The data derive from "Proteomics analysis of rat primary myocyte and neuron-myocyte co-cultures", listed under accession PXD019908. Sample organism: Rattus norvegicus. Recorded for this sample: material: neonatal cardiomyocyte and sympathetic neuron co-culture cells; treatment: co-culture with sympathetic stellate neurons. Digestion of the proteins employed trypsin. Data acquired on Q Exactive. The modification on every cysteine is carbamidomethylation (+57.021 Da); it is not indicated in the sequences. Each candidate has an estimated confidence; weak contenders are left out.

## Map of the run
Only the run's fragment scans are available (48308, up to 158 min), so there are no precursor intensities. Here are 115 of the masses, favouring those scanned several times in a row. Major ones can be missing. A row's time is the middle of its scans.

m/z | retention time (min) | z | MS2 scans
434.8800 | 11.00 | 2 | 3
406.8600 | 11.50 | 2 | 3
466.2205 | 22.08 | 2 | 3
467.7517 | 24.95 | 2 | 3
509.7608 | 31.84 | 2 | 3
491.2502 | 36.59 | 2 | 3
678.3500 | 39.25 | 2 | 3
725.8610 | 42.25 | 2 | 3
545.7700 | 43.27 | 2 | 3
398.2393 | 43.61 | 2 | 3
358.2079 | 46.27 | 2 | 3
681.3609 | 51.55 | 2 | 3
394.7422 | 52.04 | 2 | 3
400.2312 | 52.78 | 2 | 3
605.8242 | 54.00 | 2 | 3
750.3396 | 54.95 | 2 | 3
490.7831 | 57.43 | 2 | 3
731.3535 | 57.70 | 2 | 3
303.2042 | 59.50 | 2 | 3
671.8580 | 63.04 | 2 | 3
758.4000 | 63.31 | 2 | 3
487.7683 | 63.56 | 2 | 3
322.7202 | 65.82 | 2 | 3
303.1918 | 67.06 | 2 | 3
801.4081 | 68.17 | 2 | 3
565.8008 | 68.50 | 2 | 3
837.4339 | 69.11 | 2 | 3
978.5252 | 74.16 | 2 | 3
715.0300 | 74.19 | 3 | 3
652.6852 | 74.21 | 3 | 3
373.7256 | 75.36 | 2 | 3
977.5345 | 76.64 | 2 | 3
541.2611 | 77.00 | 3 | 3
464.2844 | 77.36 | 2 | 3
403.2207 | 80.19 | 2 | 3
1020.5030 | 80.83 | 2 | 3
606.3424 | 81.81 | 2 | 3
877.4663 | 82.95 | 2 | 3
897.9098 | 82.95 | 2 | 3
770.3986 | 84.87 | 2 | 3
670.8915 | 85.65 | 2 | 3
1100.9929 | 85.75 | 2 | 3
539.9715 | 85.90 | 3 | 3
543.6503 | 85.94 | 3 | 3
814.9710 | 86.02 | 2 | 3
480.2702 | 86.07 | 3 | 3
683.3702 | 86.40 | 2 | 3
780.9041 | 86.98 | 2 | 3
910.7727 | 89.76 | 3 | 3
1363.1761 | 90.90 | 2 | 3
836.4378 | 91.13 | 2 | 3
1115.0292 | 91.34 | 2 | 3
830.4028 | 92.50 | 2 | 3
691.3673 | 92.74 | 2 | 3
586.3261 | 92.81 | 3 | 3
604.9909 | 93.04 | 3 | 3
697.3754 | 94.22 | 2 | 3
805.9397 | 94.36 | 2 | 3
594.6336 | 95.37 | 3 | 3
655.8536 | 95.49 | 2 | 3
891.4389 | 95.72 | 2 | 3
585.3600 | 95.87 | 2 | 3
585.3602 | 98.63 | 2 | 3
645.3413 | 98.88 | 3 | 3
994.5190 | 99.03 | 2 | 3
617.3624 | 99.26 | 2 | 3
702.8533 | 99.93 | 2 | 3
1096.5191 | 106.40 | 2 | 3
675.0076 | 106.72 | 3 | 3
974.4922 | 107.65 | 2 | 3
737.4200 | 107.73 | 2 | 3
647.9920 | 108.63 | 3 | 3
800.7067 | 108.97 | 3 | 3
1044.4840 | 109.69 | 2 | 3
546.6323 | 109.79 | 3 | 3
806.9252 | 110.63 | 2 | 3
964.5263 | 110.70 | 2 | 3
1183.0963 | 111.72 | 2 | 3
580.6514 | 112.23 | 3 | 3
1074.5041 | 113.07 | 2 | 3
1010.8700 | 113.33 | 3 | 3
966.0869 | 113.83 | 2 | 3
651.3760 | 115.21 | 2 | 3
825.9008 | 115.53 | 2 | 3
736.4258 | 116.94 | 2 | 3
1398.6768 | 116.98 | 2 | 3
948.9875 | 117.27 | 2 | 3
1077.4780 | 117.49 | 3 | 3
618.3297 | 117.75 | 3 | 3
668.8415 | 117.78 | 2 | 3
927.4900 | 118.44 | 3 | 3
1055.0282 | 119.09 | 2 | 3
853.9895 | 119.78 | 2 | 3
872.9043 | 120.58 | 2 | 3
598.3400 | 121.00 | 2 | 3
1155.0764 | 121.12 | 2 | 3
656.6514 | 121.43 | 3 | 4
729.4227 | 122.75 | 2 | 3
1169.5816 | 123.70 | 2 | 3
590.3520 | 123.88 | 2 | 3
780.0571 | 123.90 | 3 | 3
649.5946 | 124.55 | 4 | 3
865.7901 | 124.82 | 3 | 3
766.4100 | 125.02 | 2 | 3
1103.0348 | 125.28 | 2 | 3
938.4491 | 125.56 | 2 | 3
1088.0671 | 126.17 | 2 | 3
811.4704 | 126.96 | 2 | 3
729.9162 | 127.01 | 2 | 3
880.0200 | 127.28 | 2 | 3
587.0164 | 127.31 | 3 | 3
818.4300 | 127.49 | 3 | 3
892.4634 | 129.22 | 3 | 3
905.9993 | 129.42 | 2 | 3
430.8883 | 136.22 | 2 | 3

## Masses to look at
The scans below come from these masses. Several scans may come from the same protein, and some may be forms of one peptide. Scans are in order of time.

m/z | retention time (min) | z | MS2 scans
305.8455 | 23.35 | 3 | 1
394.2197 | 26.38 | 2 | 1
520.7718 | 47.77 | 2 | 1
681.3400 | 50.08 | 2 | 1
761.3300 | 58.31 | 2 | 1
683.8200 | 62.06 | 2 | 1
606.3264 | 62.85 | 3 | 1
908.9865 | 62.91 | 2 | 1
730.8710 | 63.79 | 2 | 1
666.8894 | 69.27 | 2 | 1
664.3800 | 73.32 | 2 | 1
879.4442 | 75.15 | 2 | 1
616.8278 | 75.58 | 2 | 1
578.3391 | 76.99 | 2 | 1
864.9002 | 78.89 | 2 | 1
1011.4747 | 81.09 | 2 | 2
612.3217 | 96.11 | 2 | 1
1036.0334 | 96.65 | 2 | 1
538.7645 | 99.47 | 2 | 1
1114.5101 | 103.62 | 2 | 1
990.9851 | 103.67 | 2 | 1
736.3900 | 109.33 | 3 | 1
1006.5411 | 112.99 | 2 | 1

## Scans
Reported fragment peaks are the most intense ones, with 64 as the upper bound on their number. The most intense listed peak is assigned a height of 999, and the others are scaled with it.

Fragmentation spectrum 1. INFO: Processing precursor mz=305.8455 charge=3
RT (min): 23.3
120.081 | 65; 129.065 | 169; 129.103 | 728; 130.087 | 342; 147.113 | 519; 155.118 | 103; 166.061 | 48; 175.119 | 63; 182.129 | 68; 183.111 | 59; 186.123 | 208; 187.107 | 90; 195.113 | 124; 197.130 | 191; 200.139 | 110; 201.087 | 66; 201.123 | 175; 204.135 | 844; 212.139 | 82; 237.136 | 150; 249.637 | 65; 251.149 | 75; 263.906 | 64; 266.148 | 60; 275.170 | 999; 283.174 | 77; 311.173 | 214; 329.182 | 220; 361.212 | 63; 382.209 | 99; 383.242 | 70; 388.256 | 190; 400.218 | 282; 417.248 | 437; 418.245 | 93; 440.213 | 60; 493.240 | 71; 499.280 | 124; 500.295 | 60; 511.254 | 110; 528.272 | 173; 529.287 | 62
Candidate peptides:
* KAEAQIAGK [high, 99%]
Assigned peaks:
internal AG 129.065
y1-H2O 129.103
y1-NH3 130.087
y1 147.113
b2-H2O 182.129
b2-NH3 183.111
y2-H2O 186.123
y2-NH3 187.107
b2 200.139
internal AE 201.087
y2 204.135
y3 275.170
b3-H2O 311.173
b3 329.182
b4-H2O 382.209
y4 388.256
b4 400.218
y5-NH3 499.280
b5-NH3 511.254
b5 528.272

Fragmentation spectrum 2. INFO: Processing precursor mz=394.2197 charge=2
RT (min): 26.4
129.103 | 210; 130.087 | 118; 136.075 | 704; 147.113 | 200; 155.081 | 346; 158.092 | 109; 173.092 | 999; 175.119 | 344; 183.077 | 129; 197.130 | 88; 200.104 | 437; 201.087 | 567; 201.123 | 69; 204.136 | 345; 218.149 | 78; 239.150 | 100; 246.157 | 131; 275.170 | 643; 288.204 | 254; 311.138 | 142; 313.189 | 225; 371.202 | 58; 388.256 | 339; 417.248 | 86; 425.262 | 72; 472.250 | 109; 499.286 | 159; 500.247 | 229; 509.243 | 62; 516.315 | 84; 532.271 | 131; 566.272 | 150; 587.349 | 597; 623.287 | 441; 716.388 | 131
Against scan 1, this peptide measures about 128.09 Da lighter. The peaks in common include scan 1's y1, y2, y3 and y4. Moved by the same mass: scan 1's b3 to 201.087 (b2 here).
Candidate peptides:
* AEAQIAGK [high, 99%]
Assigned peaks:
y1-H2O 129.103
y1-NH3 130.087
y1 147.113
a2 173.092
b2-H2O 183.077
internal AQ 200.104
b2 201.087
y2 204.136
y3 275.170
internal AQI 313.189
y4 388.256
y5-NH3 499.286
y5 516.315
y6 587.349
y7 716.388

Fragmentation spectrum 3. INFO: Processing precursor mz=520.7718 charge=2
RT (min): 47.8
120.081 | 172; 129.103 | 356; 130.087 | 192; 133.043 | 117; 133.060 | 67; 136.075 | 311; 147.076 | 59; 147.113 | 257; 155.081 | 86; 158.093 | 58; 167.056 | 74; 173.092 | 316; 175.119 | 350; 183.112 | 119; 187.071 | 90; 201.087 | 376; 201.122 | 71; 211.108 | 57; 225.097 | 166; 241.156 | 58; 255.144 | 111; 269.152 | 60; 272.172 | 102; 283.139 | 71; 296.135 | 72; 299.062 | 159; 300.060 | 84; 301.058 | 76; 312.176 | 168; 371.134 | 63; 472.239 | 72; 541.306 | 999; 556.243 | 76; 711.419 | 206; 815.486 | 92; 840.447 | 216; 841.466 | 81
Candidate peptides:
* AEEGLPTAPR [high, 98%]
Assigned peaks:
y1-NH3 158.093
a2 173.092
y1 175.119
internal EG 187.071
b2 201.087
y2-NH3 255.144
y2 272.172
y5 541.306
y7 711.419
y8 840.447

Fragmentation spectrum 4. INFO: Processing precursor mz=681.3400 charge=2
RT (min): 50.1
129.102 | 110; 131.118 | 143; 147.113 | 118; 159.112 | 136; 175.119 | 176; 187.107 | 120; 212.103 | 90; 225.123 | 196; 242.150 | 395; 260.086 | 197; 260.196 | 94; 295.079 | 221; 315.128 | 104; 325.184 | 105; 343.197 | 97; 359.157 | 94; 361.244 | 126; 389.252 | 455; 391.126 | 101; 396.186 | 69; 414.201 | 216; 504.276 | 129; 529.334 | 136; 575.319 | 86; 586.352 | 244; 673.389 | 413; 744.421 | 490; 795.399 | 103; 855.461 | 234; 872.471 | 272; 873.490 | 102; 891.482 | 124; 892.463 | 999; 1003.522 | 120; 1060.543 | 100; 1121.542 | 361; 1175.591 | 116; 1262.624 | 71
Candidate peptides:
* VSDGMQASGPATLK [high, 99%]
Assigned peaks:
y1-H2O 129.102
y1 147.113
a2 159.112
b2 187.107
internal SDG 260.086
y2 260.196
b4 359.157
y3 361.244
internal SDGM 391.126
y5 529.334
y6 586.352
y7 673.389
y8 744.421
y9-NH3 855.461
y9 872.471
y10 1003.522
y11 1060.543
y12 1175.591
y13 1262.624

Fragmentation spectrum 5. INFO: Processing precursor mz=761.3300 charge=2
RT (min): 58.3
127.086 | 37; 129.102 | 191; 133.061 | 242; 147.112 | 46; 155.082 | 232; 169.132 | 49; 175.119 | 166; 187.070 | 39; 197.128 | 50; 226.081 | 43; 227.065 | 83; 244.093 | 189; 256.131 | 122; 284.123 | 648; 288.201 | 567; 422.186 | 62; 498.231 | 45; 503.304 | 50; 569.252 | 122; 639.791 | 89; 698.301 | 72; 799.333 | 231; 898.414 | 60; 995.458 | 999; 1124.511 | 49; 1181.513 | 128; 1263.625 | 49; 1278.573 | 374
Candidate peptides:
* DQPGEPVTEFSCR [fairly high, 90%]
Assigned peaks:
internal PG-CO 127.086
internal PG 155.082
internal PV-CO 169.132
y1 175.119
internal GE 187.070
internal PV 197.128
b2-H2O 226.081
b2-NH3 227.065
b2 244.093
internal PGE 284.123
y3 422.186
y8++ 498.231
y4 569.252
y11++ 639.791
y5 698.301
y6 799.333
y7 898.414
y8 995.458
y9 1124.511
y10 1181.513
y11 1278.573

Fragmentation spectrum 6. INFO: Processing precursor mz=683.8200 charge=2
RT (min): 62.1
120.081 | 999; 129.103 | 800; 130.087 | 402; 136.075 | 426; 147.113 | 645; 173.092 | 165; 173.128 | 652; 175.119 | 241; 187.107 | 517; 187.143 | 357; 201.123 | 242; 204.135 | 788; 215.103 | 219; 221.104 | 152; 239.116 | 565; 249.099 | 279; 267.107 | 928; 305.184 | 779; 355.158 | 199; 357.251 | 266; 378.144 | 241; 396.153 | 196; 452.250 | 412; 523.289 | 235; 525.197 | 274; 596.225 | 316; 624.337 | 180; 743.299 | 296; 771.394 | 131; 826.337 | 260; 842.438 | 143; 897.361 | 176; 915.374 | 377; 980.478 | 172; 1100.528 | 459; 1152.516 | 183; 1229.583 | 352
Candidate peptides:
* HEEEAFTAFTGK [fairly high, 90%]
Assigned peaks:
immonium F 120.081
y1-H2O 129.103
y1-NH3 130.087
y1 147.113
internal TA 173.092
y2-NH3 187.107
y2 204.135
a2 239.116
b2-H2O 249.099
b2 267.107
y3 305.184
b3-H2O 378.144
b3 396.153
y4 452.250
y5 523.289
b4 525.197
b5 596.225
y6 624.337
b6 743.299
y7 771.394
b7-H2O 826.337
y8 842.438
b8-H2O 897.361
b8 915.374
y10 1100.528
y11 1229.583

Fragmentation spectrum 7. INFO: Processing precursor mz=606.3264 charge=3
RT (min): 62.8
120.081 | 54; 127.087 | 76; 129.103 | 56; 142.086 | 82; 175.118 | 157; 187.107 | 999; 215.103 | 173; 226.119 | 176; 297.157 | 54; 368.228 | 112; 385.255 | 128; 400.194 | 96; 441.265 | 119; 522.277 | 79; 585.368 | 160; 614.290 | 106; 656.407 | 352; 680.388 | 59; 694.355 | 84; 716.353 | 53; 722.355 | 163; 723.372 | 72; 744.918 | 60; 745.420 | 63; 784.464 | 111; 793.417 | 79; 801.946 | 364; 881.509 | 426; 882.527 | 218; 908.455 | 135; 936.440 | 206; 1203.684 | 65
Candidate peptides:
* DVNERPPQPQASIPLR [high, 99%]
Assigned peaks:
y1 175.118
a2 187.107
b2 215.103
internal PQ 226.119
internal PQA 297.157
y3-NH3 368.228
y3 385.255
internal NER 400.194
y8++ 441.265
y5 585.368
b5 614.290
y6 656.407
y12++ 680.388
y13++ 744.918
y13++ isotope 745.420
y7 784.464
y14-NH3++ 793.417
y14++ 801.946
y8 881.509
a8 908.455
b8 936.440
y11 1203.684

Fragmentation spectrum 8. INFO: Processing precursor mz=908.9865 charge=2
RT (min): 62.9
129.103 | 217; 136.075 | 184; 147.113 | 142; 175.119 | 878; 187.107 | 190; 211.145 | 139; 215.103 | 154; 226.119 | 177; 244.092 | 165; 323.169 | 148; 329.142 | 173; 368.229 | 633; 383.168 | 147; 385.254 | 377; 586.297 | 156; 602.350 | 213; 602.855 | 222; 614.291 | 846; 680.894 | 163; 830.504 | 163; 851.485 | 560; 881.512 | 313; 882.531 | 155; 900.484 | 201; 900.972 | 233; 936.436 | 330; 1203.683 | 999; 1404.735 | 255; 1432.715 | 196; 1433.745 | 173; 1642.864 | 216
Same neutral mass as scan 7, in a different charge state and at about the same time. Shared peaks include scan 7's b2, b5, b8, y1, y3, y8 and y11.
Candidate peptides:
* DVNERPPQPQASIPLR [fairly high, 90%]
Assigned peaks:
y1 175.119
a2 187.107
internal IP 211.145
b2 215.103
internal PQ 226.119
internal NE 244.092
internal PPQ 323.169
b3 329.142
y3-NH3 368.229
y3 385.254
a5 586.297
y11++ 602.350
y11++ isotope 602.855
b5 614.291
y15++ 851.485
y8 881.512
parent-NH3++ 900.484
b8 936.436
y11 1203.683
b13 1432.715
b15 1642.864

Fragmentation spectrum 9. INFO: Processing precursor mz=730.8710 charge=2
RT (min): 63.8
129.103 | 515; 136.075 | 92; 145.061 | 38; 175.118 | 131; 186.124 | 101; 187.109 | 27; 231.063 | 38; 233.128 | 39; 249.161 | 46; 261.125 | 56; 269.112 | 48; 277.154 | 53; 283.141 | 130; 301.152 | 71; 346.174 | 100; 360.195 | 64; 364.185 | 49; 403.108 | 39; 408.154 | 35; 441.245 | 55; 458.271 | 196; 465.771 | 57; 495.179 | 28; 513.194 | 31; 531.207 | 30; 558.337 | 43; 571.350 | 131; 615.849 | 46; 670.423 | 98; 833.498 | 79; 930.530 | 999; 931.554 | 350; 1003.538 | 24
Candidate peptides:
* DDN(+0.98)GKPYVLPSVR [high, 99%]
Assigned peaks:
immonium Y 136.075
y1 175.118
internal GK 186.124
internal SV 187.109
b2 231.063
internal PY-CO 233.128
internal PY 261.125
internal N(+0.98)GK 301.152
b4 403.108
y4-NH3 441.245
y4 458.271
y8++ 465.771
b5-H2O 513.194
b5 531.207
y10++ 558.337
y5 571.350
y11++ 615.849
y6 670.423
y7 833.498
y8 930.530

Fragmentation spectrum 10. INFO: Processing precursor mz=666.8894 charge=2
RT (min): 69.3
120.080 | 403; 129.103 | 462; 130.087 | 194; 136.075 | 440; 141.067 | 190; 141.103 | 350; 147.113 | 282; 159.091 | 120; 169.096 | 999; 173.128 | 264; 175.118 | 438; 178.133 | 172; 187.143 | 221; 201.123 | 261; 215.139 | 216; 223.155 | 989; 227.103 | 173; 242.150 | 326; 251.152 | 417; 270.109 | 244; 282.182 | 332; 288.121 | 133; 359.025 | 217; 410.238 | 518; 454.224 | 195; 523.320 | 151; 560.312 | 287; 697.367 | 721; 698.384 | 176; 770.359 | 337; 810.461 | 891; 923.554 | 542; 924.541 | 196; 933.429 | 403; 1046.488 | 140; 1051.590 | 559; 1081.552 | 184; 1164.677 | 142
Candidate peptides:
* PAIQILHNTGLR [high, 99%]
Assigned peaks:
a2 141.103
b2 169.096
y1 175.118
internal IQ 242.150
b3 282.182
b4 410.238
b5 523.320
y5 560.312
y6 697.367
y7 810.461
y8 923.554
y9 1051.590
y10 1164.677

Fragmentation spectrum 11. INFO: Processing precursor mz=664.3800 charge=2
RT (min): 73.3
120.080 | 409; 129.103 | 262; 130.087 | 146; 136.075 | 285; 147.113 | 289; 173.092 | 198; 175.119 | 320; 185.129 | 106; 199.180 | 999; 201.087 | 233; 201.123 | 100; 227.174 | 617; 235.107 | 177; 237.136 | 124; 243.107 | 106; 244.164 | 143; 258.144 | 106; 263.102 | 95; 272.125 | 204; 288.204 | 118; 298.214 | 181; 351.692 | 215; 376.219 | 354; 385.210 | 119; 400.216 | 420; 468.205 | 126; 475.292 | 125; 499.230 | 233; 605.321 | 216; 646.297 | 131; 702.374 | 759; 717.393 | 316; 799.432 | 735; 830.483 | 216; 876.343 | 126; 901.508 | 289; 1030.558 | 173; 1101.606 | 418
Candidate peptides:
* LLAEALNQVTQK [high, 99%]
Assigned peaks:
y1-H2O 129.103
y1-NH3 130.087
y1 147.113
internal AE-CO 173.092
internal LA 185.129
a2 199.180
internal AE 201.087
internal VT 201.123
b2 227.174
y2-NH3 258.144
internal AEA 272.125
b3 298.214
y3 376.219
internal LAEA 385.210
y4 475.292
y6 717.393
y7 830.483
y8 901.508
y9 1030.558
y10 1101.606

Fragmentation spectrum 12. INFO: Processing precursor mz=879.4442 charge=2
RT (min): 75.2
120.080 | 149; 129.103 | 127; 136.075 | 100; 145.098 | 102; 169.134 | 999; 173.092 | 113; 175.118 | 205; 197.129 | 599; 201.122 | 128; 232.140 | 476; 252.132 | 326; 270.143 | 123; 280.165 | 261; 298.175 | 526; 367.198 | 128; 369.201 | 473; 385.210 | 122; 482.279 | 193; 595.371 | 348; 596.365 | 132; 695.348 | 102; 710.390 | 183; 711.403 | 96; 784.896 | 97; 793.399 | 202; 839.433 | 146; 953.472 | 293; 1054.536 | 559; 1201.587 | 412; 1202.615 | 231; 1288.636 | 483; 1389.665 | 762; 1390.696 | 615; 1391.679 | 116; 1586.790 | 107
Candidate peptides:
* ATPVTSFTNEDLLHGR [high, 99%]
Assigned peaks:
immonium F 120.080
a2 145.098
internal PV-CO 169.134
b2 173.092
y1 175.118
internal PV 197.129
internal VT 201.122
y2 232.140
b3-H2O 252.132
b3 270.143
internal TPV-H2O 280.165
internal TPV 298.175
y3 369.201
internal PVTS 385.210
y4 482.279
y5 595.371
y12++ 695.348
y6 710.390
y14-NH3++ 784.896
y14++ 793.399
y7 839.433
y8 953.472
y9 1054.536
y10 1201.587
y11 1288.636
b13 1389.665

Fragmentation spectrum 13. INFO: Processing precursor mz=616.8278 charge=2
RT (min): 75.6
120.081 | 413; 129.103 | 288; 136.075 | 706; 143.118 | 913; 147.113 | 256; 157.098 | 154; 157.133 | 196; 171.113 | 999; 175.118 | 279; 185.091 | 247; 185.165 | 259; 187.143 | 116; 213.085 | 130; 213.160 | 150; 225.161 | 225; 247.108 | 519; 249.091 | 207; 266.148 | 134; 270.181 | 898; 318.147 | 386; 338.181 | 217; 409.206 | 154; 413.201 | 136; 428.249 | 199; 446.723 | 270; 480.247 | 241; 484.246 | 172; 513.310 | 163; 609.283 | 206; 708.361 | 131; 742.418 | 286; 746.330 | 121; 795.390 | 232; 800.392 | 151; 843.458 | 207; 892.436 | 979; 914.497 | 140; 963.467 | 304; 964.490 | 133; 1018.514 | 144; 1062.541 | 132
Candidate peptides:
* GIVAPSVEAFDK [high, 99%]
Assigned peaks:
immonium F 120.081
y1-H2O 129.103
a2 143.118
y1 147.113
internal PS-CO 157.098
b2 171.113
internal PS 185.091
internal IV-CO 185.165
internal IV 213.160
b3 270.181
y3 409.206
internal PSVE 413.201
y8++ 446.723
y4 480.247
y5 609.283
y6 708.361
y7 795.390
y8 892.436
y9 963.467
y10 1062.541

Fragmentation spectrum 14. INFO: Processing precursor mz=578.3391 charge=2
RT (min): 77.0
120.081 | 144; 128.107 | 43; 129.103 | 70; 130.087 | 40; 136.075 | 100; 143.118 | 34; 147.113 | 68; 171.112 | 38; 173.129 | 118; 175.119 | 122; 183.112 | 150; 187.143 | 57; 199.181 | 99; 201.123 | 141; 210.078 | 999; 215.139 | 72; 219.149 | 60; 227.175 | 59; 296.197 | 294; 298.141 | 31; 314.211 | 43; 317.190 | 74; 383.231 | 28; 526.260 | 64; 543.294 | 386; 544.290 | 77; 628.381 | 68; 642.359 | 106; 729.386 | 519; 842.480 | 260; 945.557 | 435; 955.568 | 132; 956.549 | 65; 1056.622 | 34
Candidate peptides:
* VTLLSVPEAAR [high, 99%]
Assigned peaks:
a2 173.129
y1 175.119
b2-H2O 183.112
internal TL-CO 187.143
internal LL-CO 199.181
b2 201.123
internal TL 215.139
internal LL 227.175
b3-H2O 296.197
internal PEA 298.141
b3 314.211
y3 317.190
y5-NH3 526.260
y5 543.294
y6 642.359
y7 729.386
y8 842.480
y9 955.568
y10 1056.622

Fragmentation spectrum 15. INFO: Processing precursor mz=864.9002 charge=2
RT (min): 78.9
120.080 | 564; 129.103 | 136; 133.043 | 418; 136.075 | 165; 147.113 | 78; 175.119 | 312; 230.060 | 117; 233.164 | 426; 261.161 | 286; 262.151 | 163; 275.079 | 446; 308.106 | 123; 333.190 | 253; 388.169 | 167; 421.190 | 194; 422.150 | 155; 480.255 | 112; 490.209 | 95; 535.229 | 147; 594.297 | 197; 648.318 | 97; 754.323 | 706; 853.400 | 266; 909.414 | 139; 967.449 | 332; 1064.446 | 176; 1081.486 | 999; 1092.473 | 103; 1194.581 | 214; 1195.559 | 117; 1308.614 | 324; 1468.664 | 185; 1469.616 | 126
Candidate peptides: no confident match

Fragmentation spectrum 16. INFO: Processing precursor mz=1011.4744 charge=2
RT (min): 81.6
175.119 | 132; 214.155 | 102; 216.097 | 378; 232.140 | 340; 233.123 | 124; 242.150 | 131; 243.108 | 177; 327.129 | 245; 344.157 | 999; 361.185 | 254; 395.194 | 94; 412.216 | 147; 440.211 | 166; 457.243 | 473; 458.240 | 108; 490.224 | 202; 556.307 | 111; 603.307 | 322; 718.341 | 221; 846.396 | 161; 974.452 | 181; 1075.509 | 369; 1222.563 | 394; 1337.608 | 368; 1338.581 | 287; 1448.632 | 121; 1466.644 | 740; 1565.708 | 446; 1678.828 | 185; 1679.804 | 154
Candidate peptides:
* TNQLVEDFTQQDLEEGR [high, 99%]
Assigned peaks:
y1 175.119
internal QL-CO 214.155
b2 216.097
y2 232.140
internal QL 242.150
internal NQ 243.108
b3-NH3 327.129
b3 344.157
y3 361.185
b4-NH3 440.211
b4 457.243
y4 490.224
b5 556.307
y5 603.307
y6 718.341
y7 846.396
y8 974.452
y9 1075.509
y10 1222.563
y11 1337.608
y12-H2O 1448.632
y12 1466.644
y13 1565.708

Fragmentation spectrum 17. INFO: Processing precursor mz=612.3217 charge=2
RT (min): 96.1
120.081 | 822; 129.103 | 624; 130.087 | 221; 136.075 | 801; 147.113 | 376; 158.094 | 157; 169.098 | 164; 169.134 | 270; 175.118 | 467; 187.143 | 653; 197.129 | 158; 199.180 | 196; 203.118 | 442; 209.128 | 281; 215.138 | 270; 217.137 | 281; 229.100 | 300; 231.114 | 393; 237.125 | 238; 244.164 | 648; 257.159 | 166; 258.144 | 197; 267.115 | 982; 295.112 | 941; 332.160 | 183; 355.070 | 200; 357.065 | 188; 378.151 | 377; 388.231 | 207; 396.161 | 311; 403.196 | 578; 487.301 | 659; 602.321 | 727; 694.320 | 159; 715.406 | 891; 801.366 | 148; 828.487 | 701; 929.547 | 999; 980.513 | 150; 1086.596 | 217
Candidate peptides:
* M(+15.99)FTLLDVVNR [fairly high, 90%]
Assigned peaks:
immonium F 120.081
y1-NH3 158.094
y1 175.118
internal TL-CO 187.143
internal TL-H2O 197.129
internal TL 215.138
b2-CH4SO 231.114
a2 267.115
b2 295.112
b3-CH4SO 332.160
b3-H2O 378.151
y3 388.231
b3 396.161
y4 487.301
y5 602.321
y6 715.406
y7 828.487
y8 929.547

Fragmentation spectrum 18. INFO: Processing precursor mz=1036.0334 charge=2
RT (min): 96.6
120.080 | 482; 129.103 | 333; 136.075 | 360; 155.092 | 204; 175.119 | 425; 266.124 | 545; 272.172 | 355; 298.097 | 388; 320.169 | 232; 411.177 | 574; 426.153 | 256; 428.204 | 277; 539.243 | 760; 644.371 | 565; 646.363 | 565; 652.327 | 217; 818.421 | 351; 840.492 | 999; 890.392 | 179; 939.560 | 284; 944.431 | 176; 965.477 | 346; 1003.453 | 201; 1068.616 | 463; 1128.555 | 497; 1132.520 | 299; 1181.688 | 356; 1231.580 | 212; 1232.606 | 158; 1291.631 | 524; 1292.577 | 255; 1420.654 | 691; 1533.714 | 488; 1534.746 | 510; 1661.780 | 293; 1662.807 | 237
Candidate peptides:
* ASFFGENHLEVPVPSALTR [fairly high, 90%]
Assigned peaks:
immonium F 120.080
y1 175.119
y6 644.371
y8 840.492
b8 890.392
y9 939.560
b9 1003.453
y10 1068.616
b10 1132.520
y11 1181.688
b11 1231.580

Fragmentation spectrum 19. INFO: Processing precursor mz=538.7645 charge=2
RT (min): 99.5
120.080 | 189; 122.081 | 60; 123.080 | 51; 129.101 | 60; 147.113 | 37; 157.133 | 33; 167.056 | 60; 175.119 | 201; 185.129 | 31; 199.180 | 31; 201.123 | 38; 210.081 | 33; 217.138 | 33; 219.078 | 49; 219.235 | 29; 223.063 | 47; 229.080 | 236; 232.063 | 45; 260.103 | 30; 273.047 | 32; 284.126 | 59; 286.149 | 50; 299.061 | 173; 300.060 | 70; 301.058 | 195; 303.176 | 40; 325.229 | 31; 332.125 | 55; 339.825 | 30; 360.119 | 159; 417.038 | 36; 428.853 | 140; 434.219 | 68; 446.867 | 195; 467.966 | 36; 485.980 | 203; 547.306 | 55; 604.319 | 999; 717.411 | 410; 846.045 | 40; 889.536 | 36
Candidate peptides:
* (+42.01)-ADMLGLMQR [high, 99%]
Assigned peaks:
y1 175.119
b2 229.080
internal MQ 260.103
y2-NH3 286.149
y2 303.176
a3 332.125
b3 360.119
y3 434.219
y4 547.306
y5 604.319
y6 717.411

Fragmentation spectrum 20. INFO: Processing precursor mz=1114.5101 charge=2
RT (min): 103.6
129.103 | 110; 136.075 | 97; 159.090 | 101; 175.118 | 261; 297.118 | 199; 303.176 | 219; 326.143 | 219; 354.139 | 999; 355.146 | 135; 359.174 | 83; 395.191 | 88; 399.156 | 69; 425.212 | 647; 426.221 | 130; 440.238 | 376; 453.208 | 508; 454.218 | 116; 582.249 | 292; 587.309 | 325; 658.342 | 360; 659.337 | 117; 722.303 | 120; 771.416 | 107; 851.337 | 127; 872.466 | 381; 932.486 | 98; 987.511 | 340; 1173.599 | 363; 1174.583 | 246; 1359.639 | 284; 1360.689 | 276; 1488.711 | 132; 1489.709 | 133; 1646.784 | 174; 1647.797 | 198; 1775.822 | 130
Candidate peptides:
* (-17.03)-QGAGGVEGTEWWDTLAFHQR [high, 99%]
Assigned peaks:
immonium W 159.090
y1 175.118
b4 297.118
y2 303.176
a5 326.143
b5 354.139
a6 425.212
y3 440.238
b6 453.208
b7 582.249
y4 587.309
y5 658.342
b9-H2O 722.303
y6 771.416
b10-H2O 851.337
y7 872.466
y8 987.511
y9 1173.599
y10 1359.639
y11 1488.711
y11 isotope 1489.709
y13 1646.784
y13 isotope 1647.797
y14 1775.822

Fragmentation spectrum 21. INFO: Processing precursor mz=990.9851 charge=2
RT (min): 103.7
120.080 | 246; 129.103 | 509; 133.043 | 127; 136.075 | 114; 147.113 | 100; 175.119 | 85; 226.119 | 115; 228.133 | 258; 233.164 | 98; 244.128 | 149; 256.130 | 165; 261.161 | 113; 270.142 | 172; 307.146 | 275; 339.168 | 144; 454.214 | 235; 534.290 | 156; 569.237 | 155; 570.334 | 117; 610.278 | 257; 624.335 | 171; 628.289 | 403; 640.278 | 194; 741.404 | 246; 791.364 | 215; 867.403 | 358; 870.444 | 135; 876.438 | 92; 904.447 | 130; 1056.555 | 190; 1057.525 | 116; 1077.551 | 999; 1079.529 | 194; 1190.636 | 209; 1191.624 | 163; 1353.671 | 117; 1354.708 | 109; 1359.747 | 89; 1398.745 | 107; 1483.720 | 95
Candidate peptides:
* (+27.99)-NLDKEYLPIGGLADFCK [fairly high, 85%]
Assigned peaks:
immonium F 120.080
y1-H2O 129.103
immonium C(cam) 133.043
immonium Y 136.075
y1 147.113
a2 228.133
internal DK 244.128
b2 256.130
y2 307.146
y3 454.214
internal KEYL 534.290
y4 569.237
b5-H2O 610.278
b5 628.289
y5 640.278
b6 791.364
y8 867.403
b7 904.447
y10 1077.551
y11 1190.636
y12 1353.671

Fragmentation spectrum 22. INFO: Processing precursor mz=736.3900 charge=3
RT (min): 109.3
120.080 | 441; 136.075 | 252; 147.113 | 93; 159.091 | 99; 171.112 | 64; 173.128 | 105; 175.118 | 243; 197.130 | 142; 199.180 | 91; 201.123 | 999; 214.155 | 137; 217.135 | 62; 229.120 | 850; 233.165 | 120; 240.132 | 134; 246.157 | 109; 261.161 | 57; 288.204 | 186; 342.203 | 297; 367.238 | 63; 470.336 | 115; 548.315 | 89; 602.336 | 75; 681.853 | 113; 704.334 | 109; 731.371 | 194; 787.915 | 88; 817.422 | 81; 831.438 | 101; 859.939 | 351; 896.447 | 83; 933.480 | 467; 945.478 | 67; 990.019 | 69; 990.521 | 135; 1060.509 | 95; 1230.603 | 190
Candidate peptides:
* DLLFGSIVAMEEPTRPIYR [high, 99%]
Assigned peaks:
immonium F 120.080
immonium Y 136.075
internal VA 171.112
y1 175.118
a2 201.123
b2 229.120
internal LF-CO 233.165
internal LF 261.161
b3 342.203
y4 548.315
y11++ 681.853
y12++ 731.371
y13++ 787.915
y14++ 831.438
y15++ 859.939
y16++ 933.480
y17++ 990.019
y17++ isotope 990.521

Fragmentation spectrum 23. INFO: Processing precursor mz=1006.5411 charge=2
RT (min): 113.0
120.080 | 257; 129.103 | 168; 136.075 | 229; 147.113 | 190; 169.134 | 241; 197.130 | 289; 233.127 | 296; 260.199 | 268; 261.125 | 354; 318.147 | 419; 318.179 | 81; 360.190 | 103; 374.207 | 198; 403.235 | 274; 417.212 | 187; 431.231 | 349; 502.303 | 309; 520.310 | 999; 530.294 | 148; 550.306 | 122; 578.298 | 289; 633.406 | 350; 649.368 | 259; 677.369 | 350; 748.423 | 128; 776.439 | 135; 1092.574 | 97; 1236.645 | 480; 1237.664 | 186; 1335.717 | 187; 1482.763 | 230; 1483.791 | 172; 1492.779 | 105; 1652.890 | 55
Candidate peptides:
* VPYGLFVGSSGSLDLPYLK [high, 99%]
Assigned peaks:
immonium F 120.080
y1-H2O 129.103
immonium Y 136.075
y1 147.113
a2 169.134
b2 197.130
internal PY-CO 233.127
y2 260.199
internal PY 261.125
internal PYG 318.147
internal GLF 318.179
b3 360.190
internal LPY 374.207
b4 417.212
internal PYGL 431.231
y4-H2O 502.303
y4 520.310
b5 530.294
internal PYGLF 578.298
y5 633.406
a6 649.368
b6 677.369
y6 748.423
b7 776.439
y10 1092.574
y12 1236.645
y13 1335.717
y14 1482.763
b15 1492.779
y16 1652.890

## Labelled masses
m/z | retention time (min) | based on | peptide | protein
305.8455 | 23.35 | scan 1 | KAEAQIAGK | Got2
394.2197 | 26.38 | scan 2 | AEAQIAGK | Got2
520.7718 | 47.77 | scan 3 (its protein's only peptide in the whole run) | AEEGLPTAPR | UPF0688 protein C1orf174 homolog (Q5M951) (rests on one peptide)
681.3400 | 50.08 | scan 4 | VSDGMQASGPATLK | Cspg4
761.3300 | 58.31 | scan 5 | DQPGEPVTEFSCR | Cspg4
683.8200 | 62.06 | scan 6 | HEEEAFTAFTGK | Mrps34
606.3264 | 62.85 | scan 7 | DVNERPPQPQASIPLR | Cspg4
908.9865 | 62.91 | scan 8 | DVNERPPQPQASIPLR | Cspg4
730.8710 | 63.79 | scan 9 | DDN(+0.98)GKPYVLPSVR | Got2
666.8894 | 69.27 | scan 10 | PAIQILHNTGLR | Cspg4
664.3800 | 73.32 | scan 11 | LLAEALNQVTQK | Prkcd
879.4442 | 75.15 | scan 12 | ATPVTSFTNEDLLHGR | Cspg4
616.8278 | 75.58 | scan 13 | GIVAPSVEAFDK | Cap2
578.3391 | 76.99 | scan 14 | VTLLSVPEAAR | Cspg4
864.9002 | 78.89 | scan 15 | unknown | -
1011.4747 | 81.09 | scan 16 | TNQLVEDFTQQDLEEGR | Cspg4
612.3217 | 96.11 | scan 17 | M(+15.99)FTLLDVVNR | Cspg4
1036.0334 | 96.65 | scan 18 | ASFFGENHLEVPVPSALTR | Cspg4
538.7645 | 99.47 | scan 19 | (+42.01)-ADMLGLMQR | Cap2
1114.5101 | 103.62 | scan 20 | (-17.03)-QGAGGVEGTEWWDTLAFHQR | Cspg4
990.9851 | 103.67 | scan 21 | (+27.99)-NLDKEYLPIGGLADFCK | Got2
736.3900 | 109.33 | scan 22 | DLLFGSIVAMEEPTRPIYR | Cspg4
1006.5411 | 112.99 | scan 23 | VPYGLFVGSSGSLDLPYLK | Cspg4

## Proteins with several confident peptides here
- Scans 1, 2, 9 and 21: 4 peptides of Aspartate aminotransferase, mitochondrial (Got2, P00507). These scans cover residues 69-107 of its 430 residues.
- Scans 4, 5, 7, 8, 10, 12, 14, 16, 17, 18, 20, 22 and 23: 12 peptides of Chondroitin sulfate proteoglycan 4 (Cspg4, Q00657). These scans cover residues 30-48, 143-161, 494-503, 608-620, 643-656, 662-673, 716-735, 958-973, 1066-1084, 1831-1846, 2110-2126 and 2177-2187 of its 2326 residues.
- Scans 13 and 19: 2 peptides of Adenylyl cyclase-associated protein 2 (Cap2, P52481). These scans cover residues 2-10 and 41-52 of its 477 residues.